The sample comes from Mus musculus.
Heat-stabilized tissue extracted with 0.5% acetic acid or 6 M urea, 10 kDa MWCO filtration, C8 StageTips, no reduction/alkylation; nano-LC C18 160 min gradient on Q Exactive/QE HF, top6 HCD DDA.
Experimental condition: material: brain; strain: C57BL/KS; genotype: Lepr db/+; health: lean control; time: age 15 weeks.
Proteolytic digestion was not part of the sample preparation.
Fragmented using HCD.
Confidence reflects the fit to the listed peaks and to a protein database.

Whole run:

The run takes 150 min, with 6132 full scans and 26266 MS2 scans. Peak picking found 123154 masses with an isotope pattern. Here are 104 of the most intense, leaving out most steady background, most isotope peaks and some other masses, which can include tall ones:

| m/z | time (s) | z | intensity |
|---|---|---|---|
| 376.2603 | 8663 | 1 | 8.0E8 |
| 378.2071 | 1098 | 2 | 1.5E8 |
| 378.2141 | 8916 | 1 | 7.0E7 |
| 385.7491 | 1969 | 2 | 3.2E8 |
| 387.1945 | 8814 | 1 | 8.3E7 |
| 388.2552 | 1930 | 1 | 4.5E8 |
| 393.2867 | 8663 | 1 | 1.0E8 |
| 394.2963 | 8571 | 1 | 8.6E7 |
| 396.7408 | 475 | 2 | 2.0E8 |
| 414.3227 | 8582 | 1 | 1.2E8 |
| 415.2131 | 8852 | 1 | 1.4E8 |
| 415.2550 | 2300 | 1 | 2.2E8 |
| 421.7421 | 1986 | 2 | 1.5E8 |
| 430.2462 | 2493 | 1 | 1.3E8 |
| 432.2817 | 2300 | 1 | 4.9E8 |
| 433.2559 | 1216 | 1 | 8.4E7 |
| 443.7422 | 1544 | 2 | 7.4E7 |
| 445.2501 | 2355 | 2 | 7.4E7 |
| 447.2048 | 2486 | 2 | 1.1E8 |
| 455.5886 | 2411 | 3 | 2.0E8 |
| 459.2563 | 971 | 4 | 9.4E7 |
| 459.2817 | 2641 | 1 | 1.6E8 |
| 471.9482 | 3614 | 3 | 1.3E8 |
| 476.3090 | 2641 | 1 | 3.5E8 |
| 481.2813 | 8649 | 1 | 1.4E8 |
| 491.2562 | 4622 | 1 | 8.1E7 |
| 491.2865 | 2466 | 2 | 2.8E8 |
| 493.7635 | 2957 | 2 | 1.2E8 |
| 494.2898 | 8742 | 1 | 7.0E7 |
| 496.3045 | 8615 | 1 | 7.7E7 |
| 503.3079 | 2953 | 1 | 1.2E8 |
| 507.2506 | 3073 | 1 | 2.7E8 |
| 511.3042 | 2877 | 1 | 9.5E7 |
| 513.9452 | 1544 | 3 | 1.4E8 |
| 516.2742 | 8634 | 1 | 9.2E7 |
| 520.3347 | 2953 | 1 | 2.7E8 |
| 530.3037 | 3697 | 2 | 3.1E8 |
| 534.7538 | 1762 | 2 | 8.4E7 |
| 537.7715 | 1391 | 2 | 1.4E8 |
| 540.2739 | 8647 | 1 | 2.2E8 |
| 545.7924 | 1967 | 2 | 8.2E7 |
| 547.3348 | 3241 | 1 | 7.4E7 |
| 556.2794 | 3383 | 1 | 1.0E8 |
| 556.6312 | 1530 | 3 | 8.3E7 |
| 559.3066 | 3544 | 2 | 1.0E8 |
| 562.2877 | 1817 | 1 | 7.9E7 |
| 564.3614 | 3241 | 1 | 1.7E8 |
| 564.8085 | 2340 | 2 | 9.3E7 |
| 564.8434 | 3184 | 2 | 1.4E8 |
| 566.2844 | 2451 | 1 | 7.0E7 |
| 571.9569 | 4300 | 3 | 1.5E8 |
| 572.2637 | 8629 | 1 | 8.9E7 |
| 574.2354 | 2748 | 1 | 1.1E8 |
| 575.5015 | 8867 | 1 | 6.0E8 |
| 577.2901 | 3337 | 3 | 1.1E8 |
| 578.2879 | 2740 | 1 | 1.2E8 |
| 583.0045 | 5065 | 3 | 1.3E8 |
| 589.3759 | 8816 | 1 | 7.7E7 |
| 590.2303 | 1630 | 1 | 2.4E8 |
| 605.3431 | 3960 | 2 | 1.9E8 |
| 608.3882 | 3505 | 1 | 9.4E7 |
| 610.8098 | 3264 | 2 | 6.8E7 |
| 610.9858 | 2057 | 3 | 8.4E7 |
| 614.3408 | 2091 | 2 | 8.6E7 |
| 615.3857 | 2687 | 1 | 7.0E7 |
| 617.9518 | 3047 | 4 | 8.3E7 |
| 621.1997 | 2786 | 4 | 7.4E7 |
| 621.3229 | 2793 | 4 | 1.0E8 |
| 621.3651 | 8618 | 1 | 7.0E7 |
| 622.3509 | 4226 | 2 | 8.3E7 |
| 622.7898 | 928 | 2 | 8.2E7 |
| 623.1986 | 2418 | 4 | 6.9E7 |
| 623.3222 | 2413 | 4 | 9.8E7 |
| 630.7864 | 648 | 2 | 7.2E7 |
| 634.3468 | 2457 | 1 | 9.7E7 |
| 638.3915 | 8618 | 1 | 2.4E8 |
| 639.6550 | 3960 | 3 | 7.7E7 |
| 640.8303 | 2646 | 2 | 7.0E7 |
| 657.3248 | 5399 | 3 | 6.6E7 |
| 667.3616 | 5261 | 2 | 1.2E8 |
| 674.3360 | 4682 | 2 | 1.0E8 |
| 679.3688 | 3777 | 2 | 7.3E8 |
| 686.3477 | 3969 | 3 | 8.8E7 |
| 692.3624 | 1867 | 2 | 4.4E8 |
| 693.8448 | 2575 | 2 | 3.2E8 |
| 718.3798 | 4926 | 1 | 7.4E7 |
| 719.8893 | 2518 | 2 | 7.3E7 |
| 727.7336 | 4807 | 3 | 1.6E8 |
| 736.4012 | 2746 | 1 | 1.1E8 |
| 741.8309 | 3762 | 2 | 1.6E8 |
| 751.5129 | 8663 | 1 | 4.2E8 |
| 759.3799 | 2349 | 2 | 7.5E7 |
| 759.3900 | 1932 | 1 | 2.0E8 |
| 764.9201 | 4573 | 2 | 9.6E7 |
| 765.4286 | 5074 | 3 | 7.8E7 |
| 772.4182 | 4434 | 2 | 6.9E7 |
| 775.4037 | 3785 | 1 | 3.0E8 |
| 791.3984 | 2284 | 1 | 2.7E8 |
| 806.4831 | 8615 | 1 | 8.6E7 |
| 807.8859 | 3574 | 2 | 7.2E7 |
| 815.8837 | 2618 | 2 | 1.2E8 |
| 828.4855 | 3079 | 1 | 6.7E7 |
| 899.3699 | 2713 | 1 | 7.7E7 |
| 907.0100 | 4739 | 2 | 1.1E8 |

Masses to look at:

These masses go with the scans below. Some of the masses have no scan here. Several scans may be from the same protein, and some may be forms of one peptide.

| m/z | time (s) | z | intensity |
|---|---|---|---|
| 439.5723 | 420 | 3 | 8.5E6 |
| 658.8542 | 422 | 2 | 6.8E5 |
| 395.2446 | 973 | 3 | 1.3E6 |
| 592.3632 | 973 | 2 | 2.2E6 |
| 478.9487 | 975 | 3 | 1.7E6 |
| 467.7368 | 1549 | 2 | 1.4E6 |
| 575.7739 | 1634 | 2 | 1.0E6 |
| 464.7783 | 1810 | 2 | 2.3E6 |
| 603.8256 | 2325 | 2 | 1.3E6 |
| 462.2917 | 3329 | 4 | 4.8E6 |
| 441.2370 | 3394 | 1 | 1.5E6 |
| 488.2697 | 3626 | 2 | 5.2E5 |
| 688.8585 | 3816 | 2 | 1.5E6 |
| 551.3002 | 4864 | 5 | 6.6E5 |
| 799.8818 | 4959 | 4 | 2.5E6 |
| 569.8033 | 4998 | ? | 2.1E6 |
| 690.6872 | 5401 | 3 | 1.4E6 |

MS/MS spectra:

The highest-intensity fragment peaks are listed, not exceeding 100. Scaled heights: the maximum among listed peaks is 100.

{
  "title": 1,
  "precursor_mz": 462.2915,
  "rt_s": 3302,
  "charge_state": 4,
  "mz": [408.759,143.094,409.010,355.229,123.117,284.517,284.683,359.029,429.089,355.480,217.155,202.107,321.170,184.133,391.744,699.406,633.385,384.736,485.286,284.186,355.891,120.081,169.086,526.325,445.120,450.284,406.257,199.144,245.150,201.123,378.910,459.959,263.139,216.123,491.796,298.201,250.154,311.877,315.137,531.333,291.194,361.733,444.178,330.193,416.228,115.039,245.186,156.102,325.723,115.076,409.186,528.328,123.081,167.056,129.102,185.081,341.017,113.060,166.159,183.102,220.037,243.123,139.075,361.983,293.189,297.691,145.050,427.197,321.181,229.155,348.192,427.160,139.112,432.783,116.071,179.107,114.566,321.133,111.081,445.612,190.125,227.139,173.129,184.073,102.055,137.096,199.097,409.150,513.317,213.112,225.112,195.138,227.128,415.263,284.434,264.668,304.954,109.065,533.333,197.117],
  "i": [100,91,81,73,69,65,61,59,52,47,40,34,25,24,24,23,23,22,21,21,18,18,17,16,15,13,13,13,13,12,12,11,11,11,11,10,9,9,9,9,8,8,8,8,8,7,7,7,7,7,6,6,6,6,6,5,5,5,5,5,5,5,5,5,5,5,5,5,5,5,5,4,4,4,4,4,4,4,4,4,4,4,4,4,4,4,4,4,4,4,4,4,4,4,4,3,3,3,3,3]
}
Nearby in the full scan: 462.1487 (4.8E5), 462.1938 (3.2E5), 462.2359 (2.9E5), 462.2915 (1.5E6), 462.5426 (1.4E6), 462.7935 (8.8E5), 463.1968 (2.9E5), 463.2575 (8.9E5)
Ions assigned: -
Peptide: unassigned

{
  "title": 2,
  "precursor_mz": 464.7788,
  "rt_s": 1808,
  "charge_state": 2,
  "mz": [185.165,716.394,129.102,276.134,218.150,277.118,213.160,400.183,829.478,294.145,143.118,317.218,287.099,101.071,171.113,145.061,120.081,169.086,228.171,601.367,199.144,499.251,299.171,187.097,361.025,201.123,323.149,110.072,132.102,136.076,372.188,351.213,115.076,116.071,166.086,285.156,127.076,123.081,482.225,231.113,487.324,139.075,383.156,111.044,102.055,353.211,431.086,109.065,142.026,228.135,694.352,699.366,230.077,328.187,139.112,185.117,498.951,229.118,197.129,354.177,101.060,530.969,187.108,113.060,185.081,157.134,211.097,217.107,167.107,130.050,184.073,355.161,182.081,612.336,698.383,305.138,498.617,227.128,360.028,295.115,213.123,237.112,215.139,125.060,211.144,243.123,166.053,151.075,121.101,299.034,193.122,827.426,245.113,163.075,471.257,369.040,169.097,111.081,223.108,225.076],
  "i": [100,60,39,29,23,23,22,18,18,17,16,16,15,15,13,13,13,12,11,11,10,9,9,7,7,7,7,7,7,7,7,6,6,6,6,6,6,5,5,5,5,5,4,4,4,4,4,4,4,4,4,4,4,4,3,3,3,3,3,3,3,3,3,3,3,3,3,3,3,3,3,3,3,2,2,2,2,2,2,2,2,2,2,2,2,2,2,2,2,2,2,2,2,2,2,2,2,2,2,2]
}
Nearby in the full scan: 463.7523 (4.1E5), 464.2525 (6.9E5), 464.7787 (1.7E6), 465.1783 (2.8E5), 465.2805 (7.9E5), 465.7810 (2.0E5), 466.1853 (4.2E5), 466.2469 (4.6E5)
Ions assigned: 185.165 = a2, 201.123 = y2-NH3, 213.160 = b2, 218.150 = y2, 285.156 = internal-NGI, 287.099 = internal-DNG, 317.218 = y3, 328.187 = b3, 400.183 = internal-IDNG, 471.257 = a5, 482.225 = b5-NH3, 487.324 = y5, 499.251 = b5, 601.367 = y6, 612.336 = b6, 698.383 = y7-H2O, 699.366 = y7-NH3, 716.394 = y7, 829.478 = y8
Peptide: VIDNGIVKA
Estimated probability: 99%

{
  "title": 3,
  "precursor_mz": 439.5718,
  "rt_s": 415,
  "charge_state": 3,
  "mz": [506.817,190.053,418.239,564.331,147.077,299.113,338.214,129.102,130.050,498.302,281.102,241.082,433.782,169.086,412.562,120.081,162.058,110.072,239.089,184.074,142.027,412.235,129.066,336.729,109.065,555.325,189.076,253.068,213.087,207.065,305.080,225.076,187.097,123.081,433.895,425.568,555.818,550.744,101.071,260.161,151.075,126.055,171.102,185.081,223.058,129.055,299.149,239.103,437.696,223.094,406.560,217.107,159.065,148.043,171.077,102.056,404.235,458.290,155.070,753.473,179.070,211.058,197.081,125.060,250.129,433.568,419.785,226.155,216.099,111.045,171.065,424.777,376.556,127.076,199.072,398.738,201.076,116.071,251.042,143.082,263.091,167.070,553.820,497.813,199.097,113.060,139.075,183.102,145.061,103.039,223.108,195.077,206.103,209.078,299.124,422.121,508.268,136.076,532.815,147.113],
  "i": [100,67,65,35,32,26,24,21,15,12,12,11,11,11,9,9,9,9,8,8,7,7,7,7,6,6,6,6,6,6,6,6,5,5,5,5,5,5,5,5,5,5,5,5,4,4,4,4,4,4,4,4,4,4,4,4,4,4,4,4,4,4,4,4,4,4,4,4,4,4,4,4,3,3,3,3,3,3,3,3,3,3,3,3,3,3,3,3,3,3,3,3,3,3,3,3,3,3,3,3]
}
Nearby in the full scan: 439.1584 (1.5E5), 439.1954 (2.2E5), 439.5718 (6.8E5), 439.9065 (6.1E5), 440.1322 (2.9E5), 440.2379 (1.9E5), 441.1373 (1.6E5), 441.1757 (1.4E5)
Ions assigned: 101.071 = Imm-Q, 129.066 = y1-H2O, 130.050 = y1-NH3, 147.077 = y1, 162.058 = a1, 190.053 = b1, 241.082 = b2-CH4SO, 260.161 = y2, 305.080 = b2, 336.729 = y5^2+, 338.214 = y8^3+, 376.556 = y9^3+, 418.239 = prec-CH4SO^3+, 433.568 = prec-H2O^3+, 433.895 = prec-NH3^3+, 458.290 = y7^2+, 497.813 = y8-H2O^2+, 498.302 = y8-NH3^2+, 506.817 = y8^2+, 555.325 = y9-H2O^2+, 555.818 = y9-NH3^2+, 564.331 = y9^2+, 753.473 = internal-PKDRKK
Peptide: (+42.01)-M(+15.99)DPKDRKKIQ
Estimated probability: 99%

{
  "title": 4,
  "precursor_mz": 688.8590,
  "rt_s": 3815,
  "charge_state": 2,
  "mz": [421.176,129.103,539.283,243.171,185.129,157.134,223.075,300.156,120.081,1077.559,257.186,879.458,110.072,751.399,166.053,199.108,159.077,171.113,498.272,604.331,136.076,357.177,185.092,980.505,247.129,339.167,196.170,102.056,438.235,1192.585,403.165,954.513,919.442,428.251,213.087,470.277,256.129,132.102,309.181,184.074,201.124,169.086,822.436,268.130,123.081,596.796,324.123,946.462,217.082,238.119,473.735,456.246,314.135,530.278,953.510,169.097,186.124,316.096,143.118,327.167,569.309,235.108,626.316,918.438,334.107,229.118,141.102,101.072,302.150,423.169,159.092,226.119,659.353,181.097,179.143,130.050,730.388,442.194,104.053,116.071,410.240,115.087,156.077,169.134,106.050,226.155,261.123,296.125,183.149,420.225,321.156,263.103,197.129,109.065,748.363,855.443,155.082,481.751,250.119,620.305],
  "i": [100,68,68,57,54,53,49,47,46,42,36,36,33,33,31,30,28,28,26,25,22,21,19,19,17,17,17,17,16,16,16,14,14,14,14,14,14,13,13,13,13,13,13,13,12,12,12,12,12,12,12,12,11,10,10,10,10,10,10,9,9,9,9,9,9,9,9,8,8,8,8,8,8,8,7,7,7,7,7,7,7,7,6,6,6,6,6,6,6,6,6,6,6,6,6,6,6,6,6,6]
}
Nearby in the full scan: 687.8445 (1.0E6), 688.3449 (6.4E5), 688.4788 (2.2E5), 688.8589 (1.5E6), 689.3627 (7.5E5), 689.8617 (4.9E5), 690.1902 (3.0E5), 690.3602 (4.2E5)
Ions assigned: 120.081 = Imm-F, 132.102 = y1, 157.134 = a2, 185.129 = b2, 229.118 = y2-H2O, 247.129 = y2, 296.125 = internal-DPT-H2O, 300.156 = b3, 314.135 = internal-DPT, 327.167 = internal-PTGA, 481.751 = y10-H2O^2+, 530.278 = y5-NH3, 539.283 = y11^2+, 596.796 = y12^2+, 604.331 = y6, 626.316 = b7, 751.399 = y7, 822.436 = y8, 879.458 = y9, 980.505 = y10, 1077.559 = y11, 1192.585 = y12
Peptide: LADPTGAFGKATDL
Estimated probability: 99%
Probable co-eluting peptide: APSTVPFGPVPTGM(+15.99), charge 2, m/z 687.34; its peaks: 166.053 = y1, 169.097 = b2, 223.075 = y2, 256.129 = b3, 324.123 = y3, 357.177 = b4, 421.176 = y4, 456.246 = b5, 918.438 = y9, 953.510 = b10

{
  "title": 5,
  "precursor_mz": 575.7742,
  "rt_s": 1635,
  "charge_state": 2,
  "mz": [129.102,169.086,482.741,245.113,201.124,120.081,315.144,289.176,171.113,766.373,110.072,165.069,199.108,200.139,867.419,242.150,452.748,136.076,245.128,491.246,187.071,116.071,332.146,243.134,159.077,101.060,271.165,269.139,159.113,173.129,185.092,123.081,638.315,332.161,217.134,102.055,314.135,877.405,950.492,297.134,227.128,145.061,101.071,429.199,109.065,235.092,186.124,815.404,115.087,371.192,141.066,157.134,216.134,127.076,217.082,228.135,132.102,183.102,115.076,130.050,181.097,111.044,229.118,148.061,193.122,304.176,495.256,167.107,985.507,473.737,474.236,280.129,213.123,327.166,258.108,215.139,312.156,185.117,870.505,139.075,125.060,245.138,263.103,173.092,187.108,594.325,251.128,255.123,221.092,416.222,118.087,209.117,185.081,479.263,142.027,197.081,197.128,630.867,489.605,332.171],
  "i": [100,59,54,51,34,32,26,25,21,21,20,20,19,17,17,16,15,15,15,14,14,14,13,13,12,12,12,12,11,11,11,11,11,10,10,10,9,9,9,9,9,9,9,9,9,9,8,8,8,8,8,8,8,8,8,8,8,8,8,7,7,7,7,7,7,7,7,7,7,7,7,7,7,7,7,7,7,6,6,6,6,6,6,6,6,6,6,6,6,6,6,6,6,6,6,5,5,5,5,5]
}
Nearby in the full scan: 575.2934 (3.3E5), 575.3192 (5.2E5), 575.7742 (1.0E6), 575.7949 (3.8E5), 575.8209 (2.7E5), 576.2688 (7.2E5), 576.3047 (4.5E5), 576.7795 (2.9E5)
Ions assigned: 120.081 = Imm-F, 159.077 = a2, 187.071 = b2, 217.082 = y2-H2O, 235.092 = y2, 473.737 = y10-H2O^2+, 474.236 = y10-H2O^2+ isotope, 482.741 = y10^2+, 491.246 = y5, 638.315 = y6, 766.373 = y8, 867.419 = y9
Peptide: ADPTGAFGKATD
Estimated probability: 99%

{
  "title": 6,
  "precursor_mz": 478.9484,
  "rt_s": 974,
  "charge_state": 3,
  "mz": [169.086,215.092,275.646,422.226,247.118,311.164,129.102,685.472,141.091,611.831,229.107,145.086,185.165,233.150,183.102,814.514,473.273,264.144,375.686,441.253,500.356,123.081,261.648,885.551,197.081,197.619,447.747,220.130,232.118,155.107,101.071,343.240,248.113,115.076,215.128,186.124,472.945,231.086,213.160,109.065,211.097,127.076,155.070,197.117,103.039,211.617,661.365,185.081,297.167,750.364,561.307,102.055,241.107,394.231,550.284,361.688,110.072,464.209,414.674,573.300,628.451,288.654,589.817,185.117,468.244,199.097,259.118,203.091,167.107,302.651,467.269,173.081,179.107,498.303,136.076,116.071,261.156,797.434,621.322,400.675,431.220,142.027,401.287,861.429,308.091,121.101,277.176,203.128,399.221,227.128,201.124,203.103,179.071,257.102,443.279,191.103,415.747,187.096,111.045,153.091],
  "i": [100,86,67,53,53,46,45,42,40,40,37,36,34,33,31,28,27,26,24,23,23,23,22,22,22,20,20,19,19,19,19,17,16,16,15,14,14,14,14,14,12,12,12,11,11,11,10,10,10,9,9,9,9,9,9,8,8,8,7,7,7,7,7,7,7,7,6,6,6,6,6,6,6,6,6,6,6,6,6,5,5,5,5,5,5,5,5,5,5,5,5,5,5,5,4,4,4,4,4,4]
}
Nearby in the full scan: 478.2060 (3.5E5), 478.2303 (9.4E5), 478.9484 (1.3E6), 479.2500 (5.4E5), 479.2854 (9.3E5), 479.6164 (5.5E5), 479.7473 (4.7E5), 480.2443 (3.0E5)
Ions assigned: 101.071 = Imm-Q, 102.055 = Imm-E, 110.072 = Imm-H, 203.103 = b4-NH3^2+, 211.617 = b4^2+, 275.646 = b5^2+, 302.651 = b6-NH3^2+, 311.164 = b6^2+, 343.240 = y6^2+, 375.686 = b7^2+, 394.231 = a4, 401.287 = y3, 422.226 = b4, 443.279 = y8^2+, 468.244 = b9^2+, 472.945 = prec-H2O^3+, 473.273 = prec-NH3^3+, 498.303 = y9-H2O^2+, 500.356 = y4, 550.284 = b5, 621.322 = b6, 628.451 = y5, 685.472 = y6, 750.364 = b7, 814.514 = y7, 885.551 = y8
Peptide: GRAHQAEGKVRLL
Estimated probability: 99%

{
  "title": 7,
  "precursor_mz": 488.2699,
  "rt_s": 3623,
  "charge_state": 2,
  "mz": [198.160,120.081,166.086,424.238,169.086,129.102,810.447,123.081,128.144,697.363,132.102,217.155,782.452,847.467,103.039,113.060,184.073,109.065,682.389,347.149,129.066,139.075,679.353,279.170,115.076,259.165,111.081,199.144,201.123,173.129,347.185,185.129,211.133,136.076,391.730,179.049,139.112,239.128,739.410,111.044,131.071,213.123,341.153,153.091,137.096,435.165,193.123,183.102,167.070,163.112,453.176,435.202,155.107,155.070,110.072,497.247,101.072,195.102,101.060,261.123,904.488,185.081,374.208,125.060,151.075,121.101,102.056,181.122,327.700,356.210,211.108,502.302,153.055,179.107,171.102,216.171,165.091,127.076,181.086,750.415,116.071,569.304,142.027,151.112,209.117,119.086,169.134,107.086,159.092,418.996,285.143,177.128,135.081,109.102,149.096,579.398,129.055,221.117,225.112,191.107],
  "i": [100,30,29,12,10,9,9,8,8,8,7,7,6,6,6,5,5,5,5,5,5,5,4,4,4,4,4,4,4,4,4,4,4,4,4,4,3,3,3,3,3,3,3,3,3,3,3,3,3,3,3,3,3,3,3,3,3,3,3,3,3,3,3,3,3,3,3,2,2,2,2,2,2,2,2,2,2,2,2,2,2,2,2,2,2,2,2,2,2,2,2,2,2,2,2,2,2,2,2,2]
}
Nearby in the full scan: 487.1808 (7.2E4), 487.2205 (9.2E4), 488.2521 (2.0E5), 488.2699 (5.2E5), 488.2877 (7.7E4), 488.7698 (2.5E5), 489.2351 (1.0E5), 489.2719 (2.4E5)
Ions assigned: 101.072 = a2, 120.081 = Imm-F, 129.066 = b2, 166.086 = y1, 279.170 = y2, 424.238 = y7^2+, 497.247 = b5, 569.304 = internal-PDRIS, 679.353 = b7-H2O, 682.389 = internal-PDRISL, 697.363 = b7, 750.415 = y6, 782.452 = a8, 810.447 = b8, 847.467 = y7, 904.488 = y8
Peptide: AGPDRISLF
Estimated probability: 99%

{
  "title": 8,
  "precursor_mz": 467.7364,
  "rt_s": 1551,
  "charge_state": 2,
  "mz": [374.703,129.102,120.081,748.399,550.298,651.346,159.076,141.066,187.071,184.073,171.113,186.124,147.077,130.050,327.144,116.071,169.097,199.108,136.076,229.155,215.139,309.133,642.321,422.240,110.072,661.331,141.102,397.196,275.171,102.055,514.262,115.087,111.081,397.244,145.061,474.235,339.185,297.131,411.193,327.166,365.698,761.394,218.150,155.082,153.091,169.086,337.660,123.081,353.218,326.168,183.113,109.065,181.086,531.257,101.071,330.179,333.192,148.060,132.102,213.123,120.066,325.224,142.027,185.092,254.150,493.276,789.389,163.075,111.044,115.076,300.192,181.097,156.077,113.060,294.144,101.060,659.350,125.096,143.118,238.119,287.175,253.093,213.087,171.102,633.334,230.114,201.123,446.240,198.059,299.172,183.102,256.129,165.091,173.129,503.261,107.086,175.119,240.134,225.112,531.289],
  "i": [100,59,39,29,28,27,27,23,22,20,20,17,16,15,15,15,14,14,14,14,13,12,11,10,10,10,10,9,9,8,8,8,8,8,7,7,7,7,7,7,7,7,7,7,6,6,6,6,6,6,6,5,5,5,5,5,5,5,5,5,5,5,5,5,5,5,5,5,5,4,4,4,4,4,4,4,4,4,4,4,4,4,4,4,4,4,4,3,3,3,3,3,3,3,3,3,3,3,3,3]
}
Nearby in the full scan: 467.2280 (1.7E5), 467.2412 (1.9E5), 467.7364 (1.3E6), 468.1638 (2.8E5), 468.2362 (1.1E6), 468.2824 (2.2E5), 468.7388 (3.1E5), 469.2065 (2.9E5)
Compared with scan 5, the neutral mass is about 216.08 Da lighter. The peaks in common include scan 5's b2. Shifted by that mass, divided by the ion's charge: scan 5's y5 to 275.171 (y3 here), y6 to 422.240 (y4 here), y8 to 550.298 (y6 here), y9 to 651.346 (y7 here), y10^2+ to 374.703 (y8^2+ here).
Ions assigned: 120.081 = Imm-F, 159.076 = a2, 187.071 = b2, 201.123 = y2-NH3, 218.150 = y2, 230.114 = internal-TGA, 256.129 = a3, 275.171 = y3, 327.166 = internal-PTGA, 333.192 = internal-FGK, 365.698 = y8-H2O^2+, 374.703 = y8^2+, 422.240 = y4, 474.235 = internal-PTGAF, 493.276 = y5, 531.257 = internal-PTGAFG, 550.298 = y6, 633.334 = y7-H2O, 651.346 = y7, 748.399 = y8
Peptide: ADPTGAFGKA
Estimated probability: 99%

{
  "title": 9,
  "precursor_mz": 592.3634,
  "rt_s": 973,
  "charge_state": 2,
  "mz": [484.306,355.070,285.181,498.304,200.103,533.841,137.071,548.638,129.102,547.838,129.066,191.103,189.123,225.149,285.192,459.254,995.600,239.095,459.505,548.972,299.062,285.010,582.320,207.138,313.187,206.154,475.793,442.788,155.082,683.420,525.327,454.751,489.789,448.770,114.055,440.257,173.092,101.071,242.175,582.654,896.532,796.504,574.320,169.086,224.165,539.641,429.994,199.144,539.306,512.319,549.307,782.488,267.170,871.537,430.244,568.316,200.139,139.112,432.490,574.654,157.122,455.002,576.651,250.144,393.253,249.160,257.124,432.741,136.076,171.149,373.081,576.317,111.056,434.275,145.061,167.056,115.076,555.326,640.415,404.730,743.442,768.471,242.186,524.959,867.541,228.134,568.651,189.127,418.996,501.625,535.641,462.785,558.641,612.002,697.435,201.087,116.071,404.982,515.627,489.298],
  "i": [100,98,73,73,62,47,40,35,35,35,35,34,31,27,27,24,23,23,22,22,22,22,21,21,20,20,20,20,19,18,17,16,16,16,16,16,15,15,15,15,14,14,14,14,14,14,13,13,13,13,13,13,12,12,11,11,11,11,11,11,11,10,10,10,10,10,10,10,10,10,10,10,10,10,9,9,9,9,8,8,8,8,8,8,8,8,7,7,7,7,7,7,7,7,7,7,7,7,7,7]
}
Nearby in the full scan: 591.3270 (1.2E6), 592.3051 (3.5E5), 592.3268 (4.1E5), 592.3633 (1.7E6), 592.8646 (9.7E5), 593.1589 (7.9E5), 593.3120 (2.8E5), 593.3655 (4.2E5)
Ions assigned: 101.071 = a2, 111.056 = b2-H2O, 129.066 = b2, 189.123 = y2, 200.103 = b3, 257.124 = internal-GAQ, 285.192 = a4, 313.187 = b4, 440.257 = b10-NH3^2+, 448.770 = b10^2+, 489.298 = b11-H2O^2+, 489.789 = b11-NH3^2+, 498.304 = b11^2+, 512.319 = b6, 547.838 = b12^2+, 640.415 = b7, 697.435 = b8, 743.442 = y8, 768.471 = b9, 871.537 = y9, 896.532 = b10, 995.600 = b11
Peptide: AGALKAKGAQVVA
Estimated probability: 99%

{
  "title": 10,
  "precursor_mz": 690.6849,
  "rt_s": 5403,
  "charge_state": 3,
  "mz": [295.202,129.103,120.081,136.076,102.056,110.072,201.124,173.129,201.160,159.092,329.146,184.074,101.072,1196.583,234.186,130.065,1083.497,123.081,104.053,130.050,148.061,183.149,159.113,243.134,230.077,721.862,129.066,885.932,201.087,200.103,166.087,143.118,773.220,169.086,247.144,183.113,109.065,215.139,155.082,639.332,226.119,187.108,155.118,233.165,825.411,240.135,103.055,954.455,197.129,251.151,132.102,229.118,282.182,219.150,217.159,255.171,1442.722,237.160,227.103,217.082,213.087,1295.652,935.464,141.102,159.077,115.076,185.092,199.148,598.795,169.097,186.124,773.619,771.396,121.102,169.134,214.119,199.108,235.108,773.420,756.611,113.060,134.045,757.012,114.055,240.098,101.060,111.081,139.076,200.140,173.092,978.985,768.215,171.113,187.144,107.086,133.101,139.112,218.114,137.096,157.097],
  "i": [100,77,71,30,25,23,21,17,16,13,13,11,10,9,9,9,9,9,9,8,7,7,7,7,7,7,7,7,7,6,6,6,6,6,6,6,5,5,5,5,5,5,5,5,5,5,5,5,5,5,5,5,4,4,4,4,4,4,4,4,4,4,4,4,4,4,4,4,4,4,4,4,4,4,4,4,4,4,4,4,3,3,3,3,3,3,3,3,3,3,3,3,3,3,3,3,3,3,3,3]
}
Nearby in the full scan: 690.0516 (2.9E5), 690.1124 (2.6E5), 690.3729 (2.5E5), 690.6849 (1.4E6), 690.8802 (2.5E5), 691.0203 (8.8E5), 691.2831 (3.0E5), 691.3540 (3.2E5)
Ions assigned: 101.072 = Imm-Q, 102.056 = Imm-E, 110.072 = Imm-H, 120.081 = Imm-F, 159.092 = Imm-W, 173.129 = a2, 183.113 = b2-H2O, 200.103 = y2-H2O, 201.087 = y2-NH3, 201.124 = b2, 218.114 = y2, 282.182 = b3-H2O, 329.146 = internal-VND, 598.795 = y10^2+, 639.332 = y6, 721.862 = y12^2+, 771.396 = y13^2+, 825.411 = y7, 885.932 = y15^2+, 935.464 = y16^2+, 954.455 = y8, 978.985 = y17^2+, 1083.497 = y9, 1196.583 = y10, 1295.652 = y11, 1442.722 = y12
Peptide: LSVNDVFVIEEWGRAHQA
Estimated probability: 99%

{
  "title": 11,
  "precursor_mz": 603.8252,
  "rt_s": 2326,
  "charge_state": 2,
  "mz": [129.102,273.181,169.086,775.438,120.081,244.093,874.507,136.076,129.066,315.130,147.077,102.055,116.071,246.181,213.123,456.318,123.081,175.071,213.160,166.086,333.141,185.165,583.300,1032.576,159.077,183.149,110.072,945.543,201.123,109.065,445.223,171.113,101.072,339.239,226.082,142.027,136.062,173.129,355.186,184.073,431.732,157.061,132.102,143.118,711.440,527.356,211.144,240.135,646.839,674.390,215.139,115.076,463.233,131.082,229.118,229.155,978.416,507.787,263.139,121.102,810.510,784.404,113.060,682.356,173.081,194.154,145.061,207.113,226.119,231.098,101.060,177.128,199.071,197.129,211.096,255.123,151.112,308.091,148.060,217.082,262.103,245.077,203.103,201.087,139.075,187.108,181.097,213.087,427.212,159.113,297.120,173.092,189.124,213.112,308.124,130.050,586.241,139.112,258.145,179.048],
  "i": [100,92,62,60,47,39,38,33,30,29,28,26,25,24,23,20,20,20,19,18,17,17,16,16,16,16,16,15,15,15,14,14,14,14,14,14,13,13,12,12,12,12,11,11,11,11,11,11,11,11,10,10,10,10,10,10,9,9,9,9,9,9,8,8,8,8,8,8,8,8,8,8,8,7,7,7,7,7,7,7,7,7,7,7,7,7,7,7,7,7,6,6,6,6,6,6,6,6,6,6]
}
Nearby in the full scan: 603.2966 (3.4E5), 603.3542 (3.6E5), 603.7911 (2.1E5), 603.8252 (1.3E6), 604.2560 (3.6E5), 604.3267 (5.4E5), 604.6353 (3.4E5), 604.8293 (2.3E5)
Ions assigned: 147.077 = a2, 157.061 = b2-H2O, 175.071 = b2, 229.155 = y2-NH3, 240.135 = internal-SAV-H2O, 244.093 = b3-H2O, 246.181 = y2, 258.145 = internal-SAV, 262.103 = b3, 315.130 = b4-H2O, 333.141 = b4, 339.239 = internal-PIK, 456.318 = y4, 507.787 = y10-H2O^2+, 527.356 = y5, 674.390 = y6, 711.440 = y7-CH4SO, 775.438 = y7, 810.510 = y8-CH4SO, 874.507 = y8, 945.543 = y9, 1032.576 = y10
Peptide: SSSAVTM(+15.99)APIKV
Estimated probability: 99%

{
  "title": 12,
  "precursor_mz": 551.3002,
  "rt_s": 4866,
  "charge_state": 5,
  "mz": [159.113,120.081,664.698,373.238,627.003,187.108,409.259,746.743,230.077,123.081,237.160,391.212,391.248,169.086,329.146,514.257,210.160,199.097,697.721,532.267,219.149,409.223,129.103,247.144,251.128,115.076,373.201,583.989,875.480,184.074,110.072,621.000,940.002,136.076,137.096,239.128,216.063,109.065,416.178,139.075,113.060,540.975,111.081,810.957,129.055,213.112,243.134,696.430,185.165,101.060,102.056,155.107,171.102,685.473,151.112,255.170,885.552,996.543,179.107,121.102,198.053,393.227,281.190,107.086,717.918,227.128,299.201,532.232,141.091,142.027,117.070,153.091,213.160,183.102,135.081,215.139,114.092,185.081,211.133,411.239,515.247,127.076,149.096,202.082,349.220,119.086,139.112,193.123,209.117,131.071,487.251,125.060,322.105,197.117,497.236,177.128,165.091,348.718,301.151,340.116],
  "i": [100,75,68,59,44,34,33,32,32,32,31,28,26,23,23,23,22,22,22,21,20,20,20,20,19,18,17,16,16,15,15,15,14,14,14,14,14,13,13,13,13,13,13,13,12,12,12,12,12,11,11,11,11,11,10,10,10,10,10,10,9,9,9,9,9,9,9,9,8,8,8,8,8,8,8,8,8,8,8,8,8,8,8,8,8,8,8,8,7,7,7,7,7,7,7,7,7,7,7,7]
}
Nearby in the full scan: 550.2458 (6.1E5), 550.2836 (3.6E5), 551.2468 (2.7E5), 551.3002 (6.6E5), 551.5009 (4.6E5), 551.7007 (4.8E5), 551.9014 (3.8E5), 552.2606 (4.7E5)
Ions assigned: 102.056 = Imm-E, 110.072 = Imm-H, 114.092 = y1-H2O, 120.081 = Imm-F, 159.113 = a2, 187.108 = b2, 301.151 = b3, 329.146 = internal-VND, 416.178 = b4, 487.251 = a5, 497.236 = b5-H2O, 515.247 = b5, 540.975 = y14^3+, 583.989 = y15^3+, 627.003 = y16^3+, 664.698 = y17^3+, 685.473 = y6, 697.721 = y18^3+, 717.918 = y13^2+, 746.743 = y19^3+, 810.957 = y14^2+, 875.480 = y15^2+, 885.552 = y8, 940.002 = y16^2+, 996.543 = y17^2+
Peptide: SVNDVFVIEEWGRAHQAEGKVRLL
Estimated probability: 99%

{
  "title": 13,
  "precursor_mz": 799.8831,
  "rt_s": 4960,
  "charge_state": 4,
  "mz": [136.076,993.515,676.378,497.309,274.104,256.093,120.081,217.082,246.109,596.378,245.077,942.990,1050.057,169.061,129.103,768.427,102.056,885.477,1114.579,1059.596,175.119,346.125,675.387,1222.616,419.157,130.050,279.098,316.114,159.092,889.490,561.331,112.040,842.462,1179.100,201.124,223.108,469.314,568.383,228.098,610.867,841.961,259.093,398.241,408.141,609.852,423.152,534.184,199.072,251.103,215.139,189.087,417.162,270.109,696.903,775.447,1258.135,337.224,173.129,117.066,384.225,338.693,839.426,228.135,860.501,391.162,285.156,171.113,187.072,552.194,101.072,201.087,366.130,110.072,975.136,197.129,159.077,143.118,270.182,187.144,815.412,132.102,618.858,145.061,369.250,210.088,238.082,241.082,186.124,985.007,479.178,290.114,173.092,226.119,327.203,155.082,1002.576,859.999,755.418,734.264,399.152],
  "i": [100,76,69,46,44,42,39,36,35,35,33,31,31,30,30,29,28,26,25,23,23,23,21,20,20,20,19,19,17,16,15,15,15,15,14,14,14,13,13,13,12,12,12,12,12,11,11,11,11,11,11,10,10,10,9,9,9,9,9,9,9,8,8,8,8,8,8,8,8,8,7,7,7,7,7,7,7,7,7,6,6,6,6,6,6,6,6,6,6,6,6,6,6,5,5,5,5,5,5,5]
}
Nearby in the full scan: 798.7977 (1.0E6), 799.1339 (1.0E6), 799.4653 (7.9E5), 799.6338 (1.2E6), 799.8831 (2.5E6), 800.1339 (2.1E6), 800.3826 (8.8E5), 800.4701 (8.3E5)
Ions assigned: -
Peptide: unassigned
Part of the spectrum fits: LSGQAAARPLVATVGLNVPASVRF, charge 3, m/z 798.80; its peaks: 201.124 = b2, 676.378 = y6, 755.418 = b8, 775.447 = y7, 889.490 = y8, 1002.576 = y9, 1059.596 = y10

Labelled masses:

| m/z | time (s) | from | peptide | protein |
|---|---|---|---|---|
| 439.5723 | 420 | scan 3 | (+42.01)-M(+15.99)DPKDRKKIQ | Ppp1r1b |
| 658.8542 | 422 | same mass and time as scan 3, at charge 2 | (+42.01)-M(+15.99)DPKDRKKIQ | Ppp1r1b |
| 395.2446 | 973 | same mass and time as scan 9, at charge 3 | AGALKAKGAQVVA | Prdx5 |
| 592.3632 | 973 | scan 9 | AGALKAKGAQVVA | Prdx5 |
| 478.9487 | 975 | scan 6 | GRAHQAEGKVRLL | Prdx5 |
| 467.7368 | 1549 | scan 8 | ADPTGAFGKA | Prdx5 |
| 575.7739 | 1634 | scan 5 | ADPTGAFGKATD | Prdx5 |
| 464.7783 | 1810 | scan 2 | VIDNGIVKA | Prdx5 |
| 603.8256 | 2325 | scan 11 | SSSAVTM(+15.99)APIKV | Prdx5 |
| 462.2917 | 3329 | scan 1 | no label | - |
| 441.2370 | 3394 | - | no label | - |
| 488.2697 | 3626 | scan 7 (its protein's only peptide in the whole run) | AGPDRISLF | Sez6l (rests on one peptide) |
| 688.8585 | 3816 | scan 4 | LADPTGAFGKATDL | Prdx5 |
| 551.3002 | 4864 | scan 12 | SVNDVFVIEEWGRAHQAEGKVRLL | Prdx5 |
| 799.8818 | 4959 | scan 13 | no label | - |
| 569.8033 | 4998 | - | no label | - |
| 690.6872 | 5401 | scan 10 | LSVNDVFVIEEWGRAHQA | Prdx5 |

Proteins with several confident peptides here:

- Scans 2, 4, 5, 6, 8, 9, 10, 11 and 12: 9 peptides of Peroxiredoxin-5, mitochondrial (Prdx5, P99029). These scans cover residues 43-54, 108-120, 122-159 and 180-188 of its 210 residues.